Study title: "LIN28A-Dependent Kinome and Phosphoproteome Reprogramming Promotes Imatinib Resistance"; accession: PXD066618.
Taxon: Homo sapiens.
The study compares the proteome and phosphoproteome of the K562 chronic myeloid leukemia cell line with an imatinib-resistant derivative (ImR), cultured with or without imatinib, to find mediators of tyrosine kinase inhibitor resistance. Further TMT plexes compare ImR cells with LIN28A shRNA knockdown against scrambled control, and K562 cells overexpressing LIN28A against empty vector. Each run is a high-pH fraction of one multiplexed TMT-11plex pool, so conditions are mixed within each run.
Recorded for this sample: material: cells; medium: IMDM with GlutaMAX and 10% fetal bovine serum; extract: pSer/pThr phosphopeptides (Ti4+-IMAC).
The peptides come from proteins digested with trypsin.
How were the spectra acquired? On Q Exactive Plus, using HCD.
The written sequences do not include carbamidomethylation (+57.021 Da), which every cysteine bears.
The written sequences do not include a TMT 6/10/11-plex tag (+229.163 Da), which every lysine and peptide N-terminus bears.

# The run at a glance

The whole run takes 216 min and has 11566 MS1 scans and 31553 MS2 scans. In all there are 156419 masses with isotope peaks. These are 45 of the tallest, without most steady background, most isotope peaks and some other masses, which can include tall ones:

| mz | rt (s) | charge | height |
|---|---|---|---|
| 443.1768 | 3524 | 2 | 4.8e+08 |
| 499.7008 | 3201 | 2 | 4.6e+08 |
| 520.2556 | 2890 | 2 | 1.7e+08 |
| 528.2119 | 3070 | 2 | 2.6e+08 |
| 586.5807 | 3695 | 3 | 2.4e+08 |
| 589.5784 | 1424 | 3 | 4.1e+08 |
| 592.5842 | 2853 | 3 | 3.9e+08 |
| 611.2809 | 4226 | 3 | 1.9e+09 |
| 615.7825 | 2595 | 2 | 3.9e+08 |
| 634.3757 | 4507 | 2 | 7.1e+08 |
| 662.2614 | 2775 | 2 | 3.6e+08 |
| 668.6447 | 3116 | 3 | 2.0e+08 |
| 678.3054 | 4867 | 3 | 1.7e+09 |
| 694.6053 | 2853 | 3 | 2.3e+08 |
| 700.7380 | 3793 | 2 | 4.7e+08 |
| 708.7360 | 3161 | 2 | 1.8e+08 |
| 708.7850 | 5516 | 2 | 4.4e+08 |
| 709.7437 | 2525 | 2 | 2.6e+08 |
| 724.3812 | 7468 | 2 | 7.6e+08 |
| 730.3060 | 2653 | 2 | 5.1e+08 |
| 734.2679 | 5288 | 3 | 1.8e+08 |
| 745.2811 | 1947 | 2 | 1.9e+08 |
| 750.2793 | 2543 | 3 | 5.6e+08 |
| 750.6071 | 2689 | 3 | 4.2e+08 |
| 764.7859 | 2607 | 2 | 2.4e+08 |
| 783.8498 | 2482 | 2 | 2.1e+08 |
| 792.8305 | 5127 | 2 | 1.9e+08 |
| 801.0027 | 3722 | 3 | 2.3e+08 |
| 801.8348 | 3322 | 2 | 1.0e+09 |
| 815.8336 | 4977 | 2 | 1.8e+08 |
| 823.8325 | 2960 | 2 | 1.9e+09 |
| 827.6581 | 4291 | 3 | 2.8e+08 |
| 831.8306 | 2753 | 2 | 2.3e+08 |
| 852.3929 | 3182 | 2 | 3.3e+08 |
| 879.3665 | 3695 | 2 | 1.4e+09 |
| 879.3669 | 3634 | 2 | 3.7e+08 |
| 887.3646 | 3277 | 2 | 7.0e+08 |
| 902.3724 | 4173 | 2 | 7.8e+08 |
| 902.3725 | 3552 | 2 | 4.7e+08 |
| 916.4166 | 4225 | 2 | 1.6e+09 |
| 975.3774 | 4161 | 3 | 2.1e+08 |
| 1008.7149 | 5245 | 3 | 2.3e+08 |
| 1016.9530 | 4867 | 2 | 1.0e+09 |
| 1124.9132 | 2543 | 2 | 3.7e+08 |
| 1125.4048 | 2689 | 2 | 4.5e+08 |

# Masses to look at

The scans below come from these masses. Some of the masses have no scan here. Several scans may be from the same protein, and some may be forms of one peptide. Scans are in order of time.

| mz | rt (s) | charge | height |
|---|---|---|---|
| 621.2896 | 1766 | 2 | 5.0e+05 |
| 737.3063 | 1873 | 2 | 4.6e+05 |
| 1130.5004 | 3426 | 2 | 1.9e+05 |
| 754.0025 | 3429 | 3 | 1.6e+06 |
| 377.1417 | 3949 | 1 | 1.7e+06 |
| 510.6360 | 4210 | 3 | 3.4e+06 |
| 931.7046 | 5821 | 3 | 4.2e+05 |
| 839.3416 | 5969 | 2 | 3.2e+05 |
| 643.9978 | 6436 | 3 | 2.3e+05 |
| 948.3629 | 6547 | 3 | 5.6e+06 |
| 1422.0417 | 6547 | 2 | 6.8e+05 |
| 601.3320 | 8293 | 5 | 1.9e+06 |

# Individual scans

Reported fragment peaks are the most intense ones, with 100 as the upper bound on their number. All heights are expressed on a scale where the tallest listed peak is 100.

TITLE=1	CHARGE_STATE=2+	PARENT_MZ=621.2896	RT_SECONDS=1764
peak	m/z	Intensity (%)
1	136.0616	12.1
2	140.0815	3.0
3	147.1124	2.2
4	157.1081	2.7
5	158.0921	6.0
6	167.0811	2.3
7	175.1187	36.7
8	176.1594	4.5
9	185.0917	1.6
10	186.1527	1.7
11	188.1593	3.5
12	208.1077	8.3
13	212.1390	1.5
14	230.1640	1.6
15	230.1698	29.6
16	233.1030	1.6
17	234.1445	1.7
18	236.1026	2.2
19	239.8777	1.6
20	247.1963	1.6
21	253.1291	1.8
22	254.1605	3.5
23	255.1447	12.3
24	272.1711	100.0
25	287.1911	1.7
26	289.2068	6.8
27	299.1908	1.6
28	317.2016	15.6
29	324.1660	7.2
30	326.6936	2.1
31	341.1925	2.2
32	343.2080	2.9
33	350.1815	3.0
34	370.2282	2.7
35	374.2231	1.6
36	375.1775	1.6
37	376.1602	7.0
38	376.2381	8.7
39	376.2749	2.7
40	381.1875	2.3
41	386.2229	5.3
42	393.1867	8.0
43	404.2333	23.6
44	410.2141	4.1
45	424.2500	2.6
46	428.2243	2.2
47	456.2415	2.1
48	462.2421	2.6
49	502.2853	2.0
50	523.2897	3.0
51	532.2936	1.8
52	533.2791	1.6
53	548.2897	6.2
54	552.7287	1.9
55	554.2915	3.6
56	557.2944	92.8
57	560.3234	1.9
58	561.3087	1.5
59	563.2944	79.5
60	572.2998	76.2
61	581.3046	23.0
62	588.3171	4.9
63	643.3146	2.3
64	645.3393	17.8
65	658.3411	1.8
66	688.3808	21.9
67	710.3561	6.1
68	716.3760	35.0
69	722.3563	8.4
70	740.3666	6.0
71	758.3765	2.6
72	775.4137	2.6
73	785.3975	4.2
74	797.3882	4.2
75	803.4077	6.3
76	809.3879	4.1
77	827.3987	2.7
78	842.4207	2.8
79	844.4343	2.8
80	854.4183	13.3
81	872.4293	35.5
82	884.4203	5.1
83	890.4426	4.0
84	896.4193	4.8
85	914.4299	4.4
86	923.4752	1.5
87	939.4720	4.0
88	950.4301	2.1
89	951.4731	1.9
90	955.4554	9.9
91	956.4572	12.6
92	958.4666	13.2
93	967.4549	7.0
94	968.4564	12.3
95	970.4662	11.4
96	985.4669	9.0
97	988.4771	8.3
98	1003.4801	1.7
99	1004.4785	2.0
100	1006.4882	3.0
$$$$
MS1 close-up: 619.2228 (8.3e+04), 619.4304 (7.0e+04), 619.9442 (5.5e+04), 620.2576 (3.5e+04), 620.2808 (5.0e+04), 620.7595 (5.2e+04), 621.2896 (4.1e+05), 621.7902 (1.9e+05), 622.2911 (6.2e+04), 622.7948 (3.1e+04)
Proposed sequence: SSPSGASS(ph)PR
Probability correct: 99%
Peak labels:
175.1187: y1
272.1711: y2
317.2016: b1
404.2333: b2
588.3171: b4
645.3393: b5
716.3760: b6
803.4077: b7
157.1081: y1-H2O
158.0921: y1-NH3
254.1605: y2-H2O
255.1447: y2-NH3
341.1925: y3-H3PO4
428.2243: y4-H3PO4
643.3146: y7-H3PO4
740.3666: y8-H3PO4
827.3987: y9-H3PO4
386.2229: b2-H2O
785.3975: b7-H2O
872.4293: b8-H3PO4
289.2068: a1
376.2381: a2
560.3234: a4
688.3808: a6
775.4137: a7
572.2998: p-H3PO4(2+)
167.0811: int SP-H2O
185.0917: int SP
230.1698: intact tag

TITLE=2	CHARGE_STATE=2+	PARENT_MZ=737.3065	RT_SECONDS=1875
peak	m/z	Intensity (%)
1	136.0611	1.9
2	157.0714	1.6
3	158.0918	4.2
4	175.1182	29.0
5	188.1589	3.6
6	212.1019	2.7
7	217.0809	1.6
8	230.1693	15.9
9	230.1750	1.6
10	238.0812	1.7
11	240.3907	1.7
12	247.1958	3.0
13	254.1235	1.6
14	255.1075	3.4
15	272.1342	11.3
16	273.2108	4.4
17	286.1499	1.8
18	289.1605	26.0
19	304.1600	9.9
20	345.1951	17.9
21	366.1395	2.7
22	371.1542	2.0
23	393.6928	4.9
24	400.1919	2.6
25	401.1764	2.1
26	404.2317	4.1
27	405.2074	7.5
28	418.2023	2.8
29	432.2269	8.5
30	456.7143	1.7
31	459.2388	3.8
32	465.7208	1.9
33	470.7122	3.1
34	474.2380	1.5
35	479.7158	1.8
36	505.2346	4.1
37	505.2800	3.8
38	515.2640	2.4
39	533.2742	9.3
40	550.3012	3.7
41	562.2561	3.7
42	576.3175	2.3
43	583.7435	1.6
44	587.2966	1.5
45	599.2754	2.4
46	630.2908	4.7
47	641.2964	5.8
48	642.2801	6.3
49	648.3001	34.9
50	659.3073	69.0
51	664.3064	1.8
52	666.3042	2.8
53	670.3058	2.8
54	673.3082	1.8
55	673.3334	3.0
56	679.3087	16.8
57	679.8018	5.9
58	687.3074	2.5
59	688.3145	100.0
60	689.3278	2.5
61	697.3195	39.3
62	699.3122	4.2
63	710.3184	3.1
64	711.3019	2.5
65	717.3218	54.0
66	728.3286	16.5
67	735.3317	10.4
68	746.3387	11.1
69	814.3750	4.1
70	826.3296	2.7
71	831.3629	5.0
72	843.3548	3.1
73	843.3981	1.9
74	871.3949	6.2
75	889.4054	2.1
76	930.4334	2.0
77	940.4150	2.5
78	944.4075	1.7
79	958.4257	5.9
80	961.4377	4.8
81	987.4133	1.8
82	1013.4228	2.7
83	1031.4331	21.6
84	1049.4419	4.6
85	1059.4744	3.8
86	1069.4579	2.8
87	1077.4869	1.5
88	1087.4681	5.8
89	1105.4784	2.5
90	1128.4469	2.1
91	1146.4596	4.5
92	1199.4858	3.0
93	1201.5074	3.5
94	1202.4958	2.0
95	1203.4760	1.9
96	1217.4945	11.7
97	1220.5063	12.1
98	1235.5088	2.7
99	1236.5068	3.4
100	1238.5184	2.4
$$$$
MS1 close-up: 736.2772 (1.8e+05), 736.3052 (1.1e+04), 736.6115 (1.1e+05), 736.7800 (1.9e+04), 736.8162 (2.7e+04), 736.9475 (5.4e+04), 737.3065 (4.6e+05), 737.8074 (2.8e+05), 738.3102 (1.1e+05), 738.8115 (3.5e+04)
Proposed sequence: DSTDS(ph)PGSENR
Probability correct: 99%
Peak labels:
175.1182: y1
289.1605: y2
418.2023: y3
505.2346: y4
562.2561: y5
659.3073: y6
345.1951: b1
432.2269: b2
533.2742: b3
648.3001: b4
158.0918: y1-NH3
272.1342: y2-NH3
400.1919: y3-H2O
401.1764: y3-NH3
641.2964: y6-H2O
642.2801: y6-NH3
728.3286: y7-H3PO4
843.3548: y8-H3PO4
944.4075: y9-H3PO4
1031.4331: y10-H3PO4
515.2640: b3-H2O
630.2908: b4-H2O
717.3218: b5-H3PO4
814.3750: b6-H3PO4
871.3949: b7-H3PO4
958.4257: b8-H3PO4
1087.4681: b9-H3PO4
1201.5074: b10-H3PO4
404.2317: a2
505.2800: a3
688.3145: p-H3PO4(2+)
217.0809: int TD
371.1542: int PGSE
230.1693: intact tag

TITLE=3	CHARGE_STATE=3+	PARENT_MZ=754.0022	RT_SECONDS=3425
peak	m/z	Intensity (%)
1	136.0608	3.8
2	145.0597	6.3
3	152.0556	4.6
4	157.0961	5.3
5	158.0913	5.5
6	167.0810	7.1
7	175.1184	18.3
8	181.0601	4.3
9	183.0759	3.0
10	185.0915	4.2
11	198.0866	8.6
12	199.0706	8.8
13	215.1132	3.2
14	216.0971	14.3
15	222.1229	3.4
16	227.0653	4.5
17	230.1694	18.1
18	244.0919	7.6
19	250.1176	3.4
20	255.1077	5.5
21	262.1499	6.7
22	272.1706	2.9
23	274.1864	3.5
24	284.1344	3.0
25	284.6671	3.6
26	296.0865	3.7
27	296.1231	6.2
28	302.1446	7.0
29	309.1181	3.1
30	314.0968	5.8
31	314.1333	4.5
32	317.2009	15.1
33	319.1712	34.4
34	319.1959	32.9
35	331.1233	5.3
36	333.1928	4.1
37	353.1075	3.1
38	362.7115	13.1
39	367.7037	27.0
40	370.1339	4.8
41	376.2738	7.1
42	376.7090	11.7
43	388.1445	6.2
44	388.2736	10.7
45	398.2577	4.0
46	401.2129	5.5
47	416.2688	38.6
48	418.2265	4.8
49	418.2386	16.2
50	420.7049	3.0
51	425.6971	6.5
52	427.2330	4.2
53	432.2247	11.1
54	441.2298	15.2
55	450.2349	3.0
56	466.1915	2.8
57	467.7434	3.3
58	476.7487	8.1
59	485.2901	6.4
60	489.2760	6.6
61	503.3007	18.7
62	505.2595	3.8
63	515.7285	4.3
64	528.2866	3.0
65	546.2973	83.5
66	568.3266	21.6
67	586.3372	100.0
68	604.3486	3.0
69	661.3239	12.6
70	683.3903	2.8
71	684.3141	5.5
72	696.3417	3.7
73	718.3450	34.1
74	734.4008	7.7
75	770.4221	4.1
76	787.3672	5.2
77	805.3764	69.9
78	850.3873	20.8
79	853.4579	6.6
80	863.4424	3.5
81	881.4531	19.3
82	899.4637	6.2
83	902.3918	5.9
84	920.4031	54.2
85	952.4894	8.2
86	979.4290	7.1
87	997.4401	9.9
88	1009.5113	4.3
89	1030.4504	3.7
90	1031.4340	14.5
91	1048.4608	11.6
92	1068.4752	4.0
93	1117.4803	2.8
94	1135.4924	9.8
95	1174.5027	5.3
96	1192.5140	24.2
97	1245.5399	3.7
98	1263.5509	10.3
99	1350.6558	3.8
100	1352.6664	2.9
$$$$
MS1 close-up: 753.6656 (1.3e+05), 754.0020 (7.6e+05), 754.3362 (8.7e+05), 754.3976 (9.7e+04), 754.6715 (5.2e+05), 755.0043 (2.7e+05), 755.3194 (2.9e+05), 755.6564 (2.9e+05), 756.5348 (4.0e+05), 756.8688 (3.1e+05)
Proposed sequence: SVST(ph)PSEAGSQDSGDGAVGSR
Probability correct: 95%
Peak labels:
175.1184: y1
262.1499: y2
319.1712: y3
418.2386: y4
489.2760: y5
546.2973: y6
661.3239: y7
718.3450: y8
805.3764: y9
920.4031: y10
1048.4608: y11
1135.4924: y12
1192.5140: y13
1263.5509: y14
317.2009: b1
416.2688: b2
503.3007: b3
684.3141: b4
997.4401: b7
1068.4752: b8
158.0913: y1-NH3
302.1446: y3-NH3
401.2129: y4-NH3
528.2866: y6-H2O
787.3672: y9-H2O
902.3918: y10-H2O
1030.4504: y11-H2O
1031.4340: y11-NH3
515.7285: y11-H2O(2+)
1117.4803: y12-H2O
1174.5027: y13-H2O
1245.5399: y14-H2O
398.2577: b2-H2O
485.2901: b3-H2O
586.3372: b4-H3PO4
683.3903: b5-H3PO4
770.4221: b6-H3PO4
850.3873: b6-H2O
899.4637: b7-H3PO4
979.4290: b7-H2O
388.2736: a2
145.0597: int GS
157.0961: int VG
167.0810: int PS-H2O
185.0915: int PS
198.0866: int SQ-H2O
216.0971: int SQ
244.0919: int QD
296.1231: int PSE-H2O
314.1333: int PSE
331.1233: int SQD
388.1445: int GSQD
230.1694: intact tag

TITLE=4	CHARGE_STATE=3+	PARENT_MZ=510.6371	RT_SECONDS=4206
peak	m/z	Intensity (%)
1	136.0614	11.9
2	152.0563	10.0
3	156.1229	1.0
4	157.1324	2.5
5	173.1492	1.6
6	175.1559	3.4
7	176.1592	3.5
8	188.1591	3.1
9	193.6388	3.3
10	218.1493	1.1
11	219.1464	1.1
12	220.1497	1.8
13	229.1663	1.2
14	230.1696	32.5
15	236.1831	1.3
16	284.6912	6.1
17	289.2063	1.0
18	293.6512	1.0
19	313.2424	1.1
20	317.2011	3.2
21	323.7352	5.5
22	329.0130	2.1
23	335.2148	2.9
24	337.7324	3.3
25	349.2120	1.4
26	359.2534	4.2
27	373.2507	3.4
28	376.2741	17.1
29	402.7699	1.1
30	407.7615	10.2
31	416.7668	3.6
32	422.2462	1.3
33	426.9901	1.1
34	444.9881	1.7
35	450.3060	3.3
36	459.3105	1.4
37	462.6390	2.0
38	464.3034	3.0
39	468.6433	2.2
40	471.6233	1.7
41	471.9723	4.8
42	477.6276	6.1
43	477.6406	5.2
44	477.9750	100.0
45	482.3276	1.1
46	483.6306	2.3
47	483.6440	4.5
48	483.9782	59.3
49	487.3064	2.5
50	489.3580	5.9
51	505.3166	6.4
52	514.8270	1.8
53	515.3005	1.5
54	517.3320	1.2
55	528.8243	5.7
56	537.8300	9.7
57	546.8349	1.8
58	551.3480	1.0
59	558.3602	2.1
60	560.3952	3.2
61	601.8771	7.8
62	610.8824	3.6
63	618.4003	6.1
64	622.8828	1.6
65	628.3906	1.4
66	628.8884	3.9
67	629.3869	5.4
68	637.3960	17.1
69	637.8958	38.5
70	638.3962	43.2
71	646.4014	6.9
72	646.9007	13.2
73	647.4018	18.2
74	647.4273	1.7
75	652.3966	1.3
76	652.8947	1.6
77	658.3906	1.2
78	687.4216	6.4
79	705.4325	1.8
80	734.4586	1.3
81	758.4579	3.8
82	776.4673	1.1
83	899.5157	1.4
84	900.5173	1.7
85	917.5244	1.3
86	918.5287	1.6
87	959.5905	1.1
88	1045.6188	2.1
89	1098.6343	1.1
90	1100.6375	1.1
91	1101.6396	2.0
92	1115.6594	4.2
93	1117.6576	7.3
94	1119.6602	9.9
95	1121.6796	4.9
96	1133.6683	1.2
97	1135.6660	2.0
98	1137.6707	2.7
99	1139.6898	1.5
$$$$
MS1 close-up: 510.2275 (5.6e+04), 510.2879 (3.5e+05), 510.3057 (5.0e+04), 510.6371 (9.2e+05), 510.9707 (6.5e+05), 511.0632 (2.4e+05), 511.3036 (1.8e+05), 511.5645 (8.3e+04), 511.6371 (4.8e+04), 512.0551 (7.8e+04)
Proposed sequence: SKAS(ph)LEK
Probability correct: 99%
Peak labels:
376.2741: y1
505.3166: y2
618.4003: y3
317.2011: b1
337.7324: b2(2+)
373.2507: b3(2+)
487.3064: y2-H2O
687.4216: y4-H3PO4
758.4579: y5-H3PO4
558.3602: y6-H3PO4(2+)
407.7615: b4-H3PO4(2+)
464.3034: b5-H3PO4(2+)
528.8243: b6-H3PO4(2+)
289.2063: a1
477.9750: p-H3PO4(3+)
230.1696: intact tag

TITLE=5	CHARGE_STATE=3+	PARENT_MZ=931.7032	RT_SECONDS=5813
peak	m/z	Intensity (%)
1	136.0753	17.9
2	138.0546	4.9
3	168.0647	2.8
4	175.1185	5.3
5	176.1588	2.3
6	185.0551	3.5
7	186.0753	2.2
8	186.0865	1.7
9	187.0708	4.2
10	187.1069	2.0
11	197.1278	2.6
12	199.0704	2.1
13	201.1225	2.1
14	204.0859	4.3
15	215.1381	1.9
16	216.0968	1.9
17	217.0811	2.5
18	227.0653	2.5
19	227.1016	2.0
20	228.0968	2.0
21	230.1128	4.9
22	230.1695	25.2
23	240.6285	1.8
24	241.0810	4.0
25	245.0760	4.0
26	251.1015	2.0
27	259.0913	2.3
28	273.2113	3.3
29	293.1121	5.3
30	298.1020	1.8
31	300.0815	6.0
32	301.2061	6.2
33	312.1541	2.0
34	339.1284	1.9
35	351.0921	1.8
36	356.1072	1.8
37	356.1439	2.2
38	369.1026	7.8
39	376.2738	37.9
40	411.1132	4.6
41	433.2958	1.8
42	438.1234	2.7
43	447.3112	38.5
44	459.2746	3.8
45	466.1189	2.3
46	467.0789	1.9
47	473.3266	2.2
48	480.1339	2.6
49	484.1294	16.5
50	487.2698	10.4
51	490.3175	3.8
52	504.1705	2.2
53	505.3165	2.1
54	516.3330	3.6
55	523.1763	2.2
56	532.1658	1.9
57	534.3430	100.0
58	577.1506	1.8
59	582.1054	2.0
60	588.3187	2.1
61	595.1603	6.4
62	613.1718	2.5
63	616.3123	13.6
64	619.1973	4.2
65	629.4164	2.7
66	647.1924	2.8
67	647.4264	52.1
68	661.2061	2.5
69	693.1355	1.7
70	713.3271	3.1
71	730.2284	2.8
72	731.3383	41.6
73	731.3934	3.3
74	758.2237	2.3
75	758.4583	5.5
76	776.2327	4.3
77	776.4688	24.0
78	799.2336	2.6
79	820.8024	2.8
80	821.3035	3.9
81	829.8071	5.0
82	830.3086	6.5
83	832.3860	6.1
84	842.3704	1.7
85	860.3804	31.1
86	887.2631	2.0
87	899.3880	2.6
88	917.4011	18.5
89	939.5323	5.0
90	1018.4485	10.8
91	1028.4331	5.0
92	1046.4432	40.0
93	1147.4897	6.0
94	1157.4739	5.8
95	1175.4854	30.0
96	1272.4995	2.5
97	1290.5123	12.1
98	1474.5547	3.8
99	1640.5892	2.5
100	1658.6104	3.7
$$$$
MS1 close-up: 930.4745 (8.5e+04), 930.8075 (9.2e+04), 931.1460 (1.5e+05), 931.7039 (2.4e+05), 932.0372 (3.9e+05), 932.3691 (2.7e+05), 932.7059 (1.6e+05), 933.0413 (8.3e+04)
Proposed sequence: AGEEDEGEEDS(ph)DS(ph)DYEISAK
Probability correct: 98%
Peak labels:
376.2738: y1
447.3112: y2
534.3430: y3
647.4264: y4
776.4688: y5
939.5323: y6
301.2061: b1
487.2698: b3
616.3123: b4
731.3383: b5
860.3804: b6
917.4011: b7
1046.4432: b8
1175.4854: b9
1290.5123: b10
516.3330: y3-H2O
629.4164: y4-H2O
758.4583: y5-H2O
713.3271: b5-H2O
842.3704: b6-H2O
899.3880: b7-H2O
1028.4331: b8-H2O
1157.4739: b9-H2O
1272.4995: b10-H2O
1474.5547: b12-H3PO4
273.2113: a1
459.2746: a3
588.3187: a4
832.3860: a6
1018.4485: a8
1147.4897: a9
187.0708: int GE
201.1225: int IS
217.0811: int ED-CO
227.0653: int ED-H2O
241.0810: int EE-H2O
245.0760: int ED
259.0913: int EE
293.1121: int YE
136.0753: imm(Y)
230.1695: intact tag

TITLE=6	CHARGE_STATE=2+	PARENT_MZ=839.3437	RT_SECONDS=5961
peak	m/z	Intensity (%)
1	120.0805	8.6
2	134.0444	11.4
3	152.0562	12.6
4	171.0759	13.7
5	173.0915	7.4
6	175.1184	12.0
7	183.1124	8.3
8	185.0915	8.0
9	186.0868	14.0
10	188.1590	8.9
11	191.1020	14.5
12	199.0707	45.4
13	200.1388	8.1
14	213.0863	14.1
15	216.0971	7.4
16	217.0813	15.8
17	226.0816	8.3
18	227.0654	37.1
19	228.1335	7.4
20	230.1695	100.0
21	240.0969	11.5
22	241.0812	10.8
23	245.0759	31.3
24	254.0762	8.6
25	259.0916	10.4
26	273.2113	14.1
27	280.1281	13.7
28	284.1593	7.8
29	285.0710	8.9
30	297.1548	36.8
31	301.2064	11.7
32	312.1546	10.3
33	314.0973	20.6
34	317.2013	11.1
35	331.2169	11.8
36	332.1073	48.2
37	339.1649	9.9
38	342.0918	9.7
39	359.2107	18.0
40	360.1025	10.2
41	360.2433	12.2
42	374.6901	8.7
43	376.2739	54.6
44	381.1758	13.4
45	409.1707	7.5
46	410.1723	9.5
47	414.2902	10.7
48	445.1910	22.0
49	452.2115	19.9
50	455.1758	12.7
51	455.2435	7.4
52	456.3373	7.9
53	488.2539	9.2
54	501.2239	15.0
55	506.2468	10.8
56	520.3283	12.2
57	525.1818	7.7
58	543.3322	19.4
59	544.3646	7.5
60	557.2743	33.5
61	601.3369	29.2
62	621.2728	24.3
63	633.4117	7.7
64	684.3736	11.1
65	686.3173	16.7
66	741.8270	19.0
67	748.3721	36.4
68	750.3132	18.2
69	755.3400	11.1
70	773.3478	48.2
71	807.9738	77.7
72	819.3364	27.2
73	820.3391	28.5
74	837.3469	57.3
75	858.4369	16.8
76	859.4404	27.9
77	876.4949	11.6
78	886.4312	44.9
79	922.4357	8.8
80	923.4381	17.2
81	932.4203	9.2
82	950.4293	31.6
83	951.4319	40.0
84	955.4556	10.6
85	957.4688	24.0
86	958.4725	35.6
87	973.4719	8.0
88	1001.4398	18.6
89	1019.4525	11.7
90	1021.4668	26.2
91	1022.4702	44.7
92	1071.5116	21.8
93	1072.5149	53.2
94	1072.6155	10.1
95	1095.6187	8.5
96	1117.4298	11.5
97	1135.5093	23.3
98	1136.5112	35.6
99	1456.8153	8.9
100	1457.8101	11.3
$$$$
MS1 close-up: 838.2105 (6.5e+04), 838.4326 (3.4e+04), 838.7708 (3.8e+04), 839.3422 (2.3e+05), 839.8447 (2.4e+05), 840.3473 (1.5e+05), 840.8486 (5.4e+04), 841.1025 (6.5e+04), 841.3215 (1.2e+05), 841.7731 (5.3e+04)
Proposed sequence: EM(ox)DESLANLS(ph)ED
Probability correct: 99%
Peak labels:
134.0444: y1
359.2107: b1
506.2468: b2
621.2728: b3
750.3132: b4
837.3469: b5
950.4293: b6
1021.4668: b7
1135.5093: b8
245.0759: y2-H2O
332.1073: y3-H3PO4
445.1910: y4-H3PO4
557.2743: b3-CH4SO
686.3173: b4-CH4SO
773.3478: b5-CH4SO
819.3364: b5-H2O
886.4312: b6-CH4SO
932.4203: b6-H2O
957.4688: b7-CH4SO
1071.5116: b8-CH4SO
331.2169: a1
922.4357: a6
230.1695: intact tag
820.3391: b5-H2O+i

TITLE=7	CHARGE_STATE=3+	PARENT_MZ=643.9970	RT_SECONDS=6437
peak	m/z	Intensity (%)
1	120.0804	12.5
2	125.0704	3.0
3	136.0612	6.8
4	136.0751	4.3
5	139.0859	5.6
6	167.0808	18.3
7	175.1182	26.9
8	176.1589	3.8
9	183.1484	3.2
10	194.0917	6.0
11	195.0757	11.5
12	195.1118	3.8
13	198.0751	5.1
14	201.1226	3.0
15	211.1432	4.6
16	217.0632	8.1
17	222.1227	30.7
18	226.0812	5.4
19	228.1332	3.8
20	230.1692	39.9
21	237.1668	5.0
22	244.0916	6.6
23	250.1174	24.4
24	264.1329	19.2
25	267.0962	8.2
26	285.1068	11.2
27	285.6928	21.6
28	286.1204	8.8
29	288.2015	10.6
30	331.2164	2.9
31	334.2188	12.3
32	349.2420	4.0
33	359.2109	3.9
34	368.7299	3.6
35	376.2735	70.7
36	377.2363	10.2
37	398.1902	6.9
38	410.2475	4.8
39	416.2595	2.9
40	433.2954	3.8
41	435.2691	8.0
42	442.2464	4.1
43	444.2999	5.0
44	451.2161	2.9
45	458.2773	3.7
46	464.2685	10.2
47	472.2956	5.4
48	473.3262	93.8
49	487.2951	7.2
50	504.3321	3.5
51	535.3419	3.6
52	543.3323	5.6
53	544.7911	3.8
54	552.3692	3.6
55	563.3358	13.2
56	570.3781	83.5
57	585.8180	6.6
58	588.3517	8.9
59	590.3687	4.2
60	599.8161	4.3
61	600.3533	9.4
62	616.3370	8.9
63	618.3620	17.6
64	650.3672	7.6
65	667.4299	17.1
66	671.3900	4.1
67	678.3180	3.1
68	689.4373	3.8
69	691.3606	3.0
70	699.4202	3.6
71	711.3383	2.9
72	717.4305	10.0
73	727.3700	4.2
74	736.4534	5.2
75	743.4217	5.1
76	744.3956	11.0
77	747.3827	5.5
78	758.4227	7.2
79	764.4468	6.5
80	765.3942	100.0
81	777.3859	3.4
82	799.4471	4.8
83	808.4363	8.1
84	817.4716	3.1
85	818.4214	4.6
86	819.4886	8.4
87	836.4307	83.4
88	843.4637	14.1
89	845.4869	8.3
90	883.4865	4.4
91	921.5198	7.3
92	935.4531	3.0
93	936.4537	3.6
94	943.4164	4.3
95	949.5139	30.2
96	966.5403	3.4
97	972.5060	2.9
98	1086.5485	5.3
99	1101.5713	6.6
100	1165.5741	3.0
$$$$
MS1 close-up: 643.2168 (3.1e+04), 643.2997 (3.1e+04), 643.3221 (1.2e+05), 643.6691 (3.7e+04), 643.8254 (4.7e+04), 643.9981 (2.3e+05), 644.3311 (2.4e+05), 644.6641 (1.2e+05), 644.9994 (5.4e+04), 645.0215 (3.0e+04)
Proposed sequence: FSVSDALM(ox)S(ph)PPPK
Probability correct: 99%
Peak labels:
376.2735: y1
473.3262: y2
237.1668: y2(2+)
570.3781: y3
285.6928: y3(2+)
667.4299: y4
334.2188: y4(2+)
1165.5741: y8
377.2363: b1
464.2685: b2
563.3358: b3
650.3672: b4
765.3942: b5
836.4307: b6
949.5139: b7
552.3692: y3-H2O
736.4534: y5-H3PO4
368.7299: y5-H3PO4(2+)
883.4865: y6-H3PO4
442.2464: y6-H3PO4(2+)
747.3827: b5-H2O
818.4214: b6-H2O
349.2420: a1
535.3419: a3
808.4363: a6
921.5198: a7
195.1118: int PP
120.0804: imm(F)
230.1692: intact tag

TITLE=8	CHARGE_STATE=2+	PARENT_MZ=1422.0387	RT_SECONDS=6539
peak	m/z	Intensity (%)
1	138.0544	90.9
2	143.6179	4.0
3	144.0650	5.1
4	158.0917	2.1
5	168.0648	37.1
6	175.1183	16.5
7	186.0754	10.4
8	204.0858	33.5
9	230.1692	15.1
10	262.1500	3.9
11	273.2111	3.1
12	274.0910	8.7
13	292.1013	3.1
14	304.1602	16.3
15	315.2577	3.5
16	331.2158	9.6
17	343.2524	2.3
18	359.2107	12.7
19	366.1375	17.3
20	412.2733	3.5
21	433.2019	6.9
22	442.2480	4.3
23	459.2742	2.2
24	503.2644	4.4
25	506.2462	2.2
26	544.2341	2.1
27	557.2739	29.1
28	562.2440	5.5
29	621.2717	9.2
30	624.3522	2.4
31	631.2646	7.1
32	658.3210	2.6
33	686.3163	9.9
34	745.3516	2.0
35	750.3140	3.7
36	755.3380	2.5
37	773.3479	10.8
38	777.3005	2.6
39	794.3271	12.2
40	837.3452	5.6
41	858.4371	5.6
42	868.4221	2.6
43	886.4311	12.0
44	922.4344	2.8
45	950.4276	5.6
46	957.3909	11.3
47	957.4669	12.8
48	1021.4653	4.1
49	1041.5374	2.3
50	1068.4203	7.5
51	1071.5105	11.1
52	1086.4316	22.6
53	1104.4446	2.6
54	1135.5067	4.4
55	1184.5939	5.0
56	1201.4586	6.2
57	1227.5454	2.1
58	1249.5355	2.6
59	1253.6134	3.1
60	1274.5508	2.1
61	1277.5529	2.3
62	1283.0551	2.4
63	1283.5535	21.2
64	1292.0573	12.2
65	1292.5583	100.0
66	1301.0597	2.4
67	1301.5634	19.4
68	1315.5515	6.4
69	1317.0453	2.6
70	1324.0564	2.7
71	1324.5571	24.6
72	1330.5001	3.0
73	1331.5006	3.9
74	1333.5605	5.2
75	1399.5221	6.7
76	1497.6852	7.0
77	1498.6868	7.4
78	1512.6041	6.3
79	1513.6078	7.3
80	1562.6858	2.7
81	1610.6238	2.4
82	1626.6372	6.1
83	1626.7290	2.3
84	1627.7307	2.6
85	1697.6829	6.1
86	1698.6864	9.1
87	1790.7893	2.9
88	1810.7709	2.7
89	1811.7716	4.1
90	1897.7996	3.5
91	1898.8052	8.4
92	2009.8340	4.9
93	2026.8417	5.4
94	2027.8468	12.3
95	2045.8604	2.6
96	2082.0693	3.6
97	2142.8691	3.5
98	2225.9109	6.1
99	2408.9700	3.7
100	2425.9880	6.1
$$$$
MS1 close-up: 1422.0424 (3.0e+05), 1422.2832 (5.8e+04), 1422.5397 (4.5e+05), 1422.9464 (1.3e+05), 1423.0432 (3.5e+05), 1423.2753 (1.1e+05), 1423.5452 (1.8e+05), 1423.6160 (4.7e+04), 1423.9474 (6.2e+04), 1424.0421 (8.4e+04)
Compared with scan 6, the neutral mass is about 1165.39 Da heavier. Shared peaks include scan 6's b1, b2, b3, b4, b5, b6, b7 and b8.
Proposed sequence: EM(ox)DESLANLS(ph)EDEYYS(ph)EEER
Probability correct: 99%
Peak labels:
175.1183: y1
304.1602: y2
433.2019: y3
562.2440: y4
359.2107: b1
506.2462: b2
621.2717: b3
750.3140: b4
837.3452: b5
950.4276: b6
1021.4653: b7
1135.5067: b8
158.0917: y1-NH3
544.2341: y4-H2O
631.2646: y5-H3PO4
794.3271: y6-H3PO4
957.3909: y7-H3PO4
1086.4316: y8-H3PO4
1201.4586: y9-H3PO4
1330.5001: y10-H3PO4
442.2480: b2-CH4SO
557.2739: b3-CH4SO
686.3163: b4-CH4SO
773.3479: b5-CH4SO
886.4311: b6-CH4SO
957.4669: b7-CH4SO
1071.5105: b8-CH4SO
1184.5939: b9-CH4SO
331.2158: a1
922.4344: a6
230.1692: intact tag
1331.5006: y10-H3PO4+i

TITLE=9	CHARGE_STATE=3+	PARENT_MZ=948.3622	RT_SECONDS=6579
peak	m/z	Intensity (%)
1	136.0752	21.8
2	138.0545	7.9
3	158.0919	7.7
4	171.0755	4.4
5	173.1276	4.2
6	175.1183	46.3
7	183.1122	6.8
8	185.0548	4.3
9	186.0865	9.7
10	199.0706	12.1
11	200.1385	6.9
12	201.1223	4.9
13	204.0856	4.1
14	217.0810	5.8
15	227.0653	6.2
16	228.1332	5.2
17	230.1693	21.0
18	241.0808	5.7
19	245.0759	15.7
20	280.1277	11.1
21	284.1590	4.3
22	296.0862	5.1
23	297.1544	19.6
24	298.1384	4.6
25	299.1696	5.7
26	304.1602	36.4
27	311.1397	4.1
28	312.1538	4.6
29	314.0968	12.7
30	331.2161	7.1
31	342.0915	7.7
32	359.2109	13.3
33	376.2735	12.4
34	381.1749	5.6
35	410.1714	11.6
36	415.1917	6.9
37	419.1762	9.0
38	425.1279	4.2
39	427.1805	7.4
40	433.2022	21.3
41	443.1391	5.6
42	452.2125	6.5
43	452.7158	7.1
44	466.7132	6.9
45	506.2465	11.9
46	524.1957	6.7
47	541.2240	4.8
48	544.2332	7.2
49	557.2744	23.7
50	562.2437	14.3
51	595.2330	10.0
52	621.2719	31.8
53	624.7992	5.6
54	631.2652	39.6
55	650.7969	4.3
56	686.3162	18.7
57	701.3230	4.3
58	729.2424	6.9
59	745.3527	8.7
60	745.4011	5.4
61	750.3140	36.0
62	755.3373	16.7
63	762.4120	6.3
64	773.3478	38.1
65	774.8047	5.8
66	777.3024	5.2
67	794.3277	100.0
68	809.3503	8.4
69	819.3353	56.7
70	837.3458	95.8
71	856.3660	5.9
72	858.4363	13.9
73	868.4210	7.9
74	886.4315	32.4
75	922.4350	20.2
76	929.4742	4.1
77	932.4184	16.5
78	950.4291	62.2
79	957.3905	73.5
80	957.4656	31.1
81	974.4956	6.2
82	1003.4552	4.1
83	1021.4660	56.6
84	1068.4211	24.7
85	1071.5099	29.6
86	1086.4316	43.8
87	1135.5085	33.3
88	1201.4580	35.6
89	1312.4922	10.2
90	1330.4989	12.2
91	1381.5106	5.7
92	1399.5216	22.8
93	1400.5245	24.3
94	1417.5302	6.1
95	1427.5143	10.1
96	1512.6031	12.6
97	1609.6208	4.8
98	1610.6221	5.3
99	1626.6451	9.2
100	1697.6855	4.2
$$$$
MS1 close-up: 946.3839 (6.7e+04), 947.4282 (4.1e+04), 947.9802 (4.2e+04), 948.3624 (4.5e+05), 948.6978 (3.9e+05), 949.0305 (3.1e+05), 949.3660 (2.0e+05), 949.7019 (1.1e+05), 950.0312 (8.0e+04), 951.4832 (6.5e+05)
The same neutral mass as scan 8, at another charge. The peaks in common include scan 8's b5, b6, b7, b8, y1, y2, y3 and y4.
Proposed sequence: EM(ox)DESLANLS(ph)EDEYYS(ph)EEER
Probability correct: 99%
Peak labels:
175.1183: y1
304.1602: y2
433.2022: y3
562.2437: y4
729.2424: y5
359.2109: b1
506.2465: b2
621.2719: b3
750.3140: b4
837.3458: b5
950.4291: b6
1021.4660: b7
1135.5085: b8
158.0919: y1-NH3
415.1917: y3-H2O
544.2332: y4-H2O
631.2652: y5-H3PO4
794.3277: y6-H3PO4
957.3905: y7-H3PO4
1086.4316: y8-H3PO4
1201.4580: y9-H3PO4
1330.4989: y10-H3PO4
557.2744: b3-CH4SO
686.3162: b4-CH4SO
773.3478: b5-CH4SO
819.3353: b5-H2O
886.4315: b6-CH4SO
932.4184: b6-H2O
957.4656: b7-CH4SO
1003.4552: b7-H2O
1071.5099: b8-CH4SO
331.2161: a1
809.3503: a5
922.4350: a6
173.1276: int SL-CO
183.1122: int SL-H2O
186.0865: int AN
199.0706: int ES-H2O
200.1385: int NL-CO
201.1223: int SL
217.0810: int ES
227.0653: int DE-H2O
228.1332: int NL
245.0759: int DE
299.1696: int LAN
136.0752: imm(Y)
230.1693: intact tag

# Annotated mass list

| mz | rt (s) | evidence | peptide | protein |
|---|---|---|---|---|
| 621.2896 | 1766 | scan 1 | SSPSGASS(ph)PR | MYCBP2 |
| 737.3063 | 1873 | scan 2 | DSTDS(ph)PGSENR | MYCBP2 |
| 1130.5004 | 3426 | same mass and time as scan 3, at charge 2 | SVST(ph)PSEAGSQDSGDGAVGSR | DYNC1I2 (or a close relative) |
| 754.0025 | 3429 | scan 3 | SVST(ph)PSEAGSQDSGDGAVGSR | DYNC1I2 (or a close relative) |
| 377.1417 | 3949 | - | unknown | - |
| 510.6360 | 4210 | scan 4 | SKAS(ph)LEK | SLC16A1 |
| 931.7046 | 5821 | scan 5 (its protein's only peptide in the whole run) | AGEEDEGEEDS(ph)DS(ph)DYEISAK | NBAS (rests on one peptide) |
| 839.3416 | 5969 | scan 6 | EM(ox)DESLANLS(ph)ED | KDM1A |
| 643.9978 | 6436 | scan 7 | FSVSDALM(ox)S(ph)PPPK | DIDO1 |
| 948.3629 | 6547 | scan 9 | EM(ox)DESLANLS(ph)EDEYYS(ph)EEER | KDM1A |
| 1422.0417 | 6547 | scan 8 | EM(ox)DESLANLS(ph)EDEYYS(ph)EEER | KDM1A |
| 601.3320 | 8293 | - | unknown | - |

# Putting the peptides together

- Scans 1 and 2: 2 peptides of E3 ubiquitin-protein ligase MYCBP2 (MYCBP2, O75592). These scans cover residues 2832-2841 and 2907-2917 of its 4678 residues.
- Scans 6, 8 and 9: 2 peptides of Lysine-specific histone demethylase 1A (KDM1A, O60341). These scans cover residues 122-141 of its 852 residues.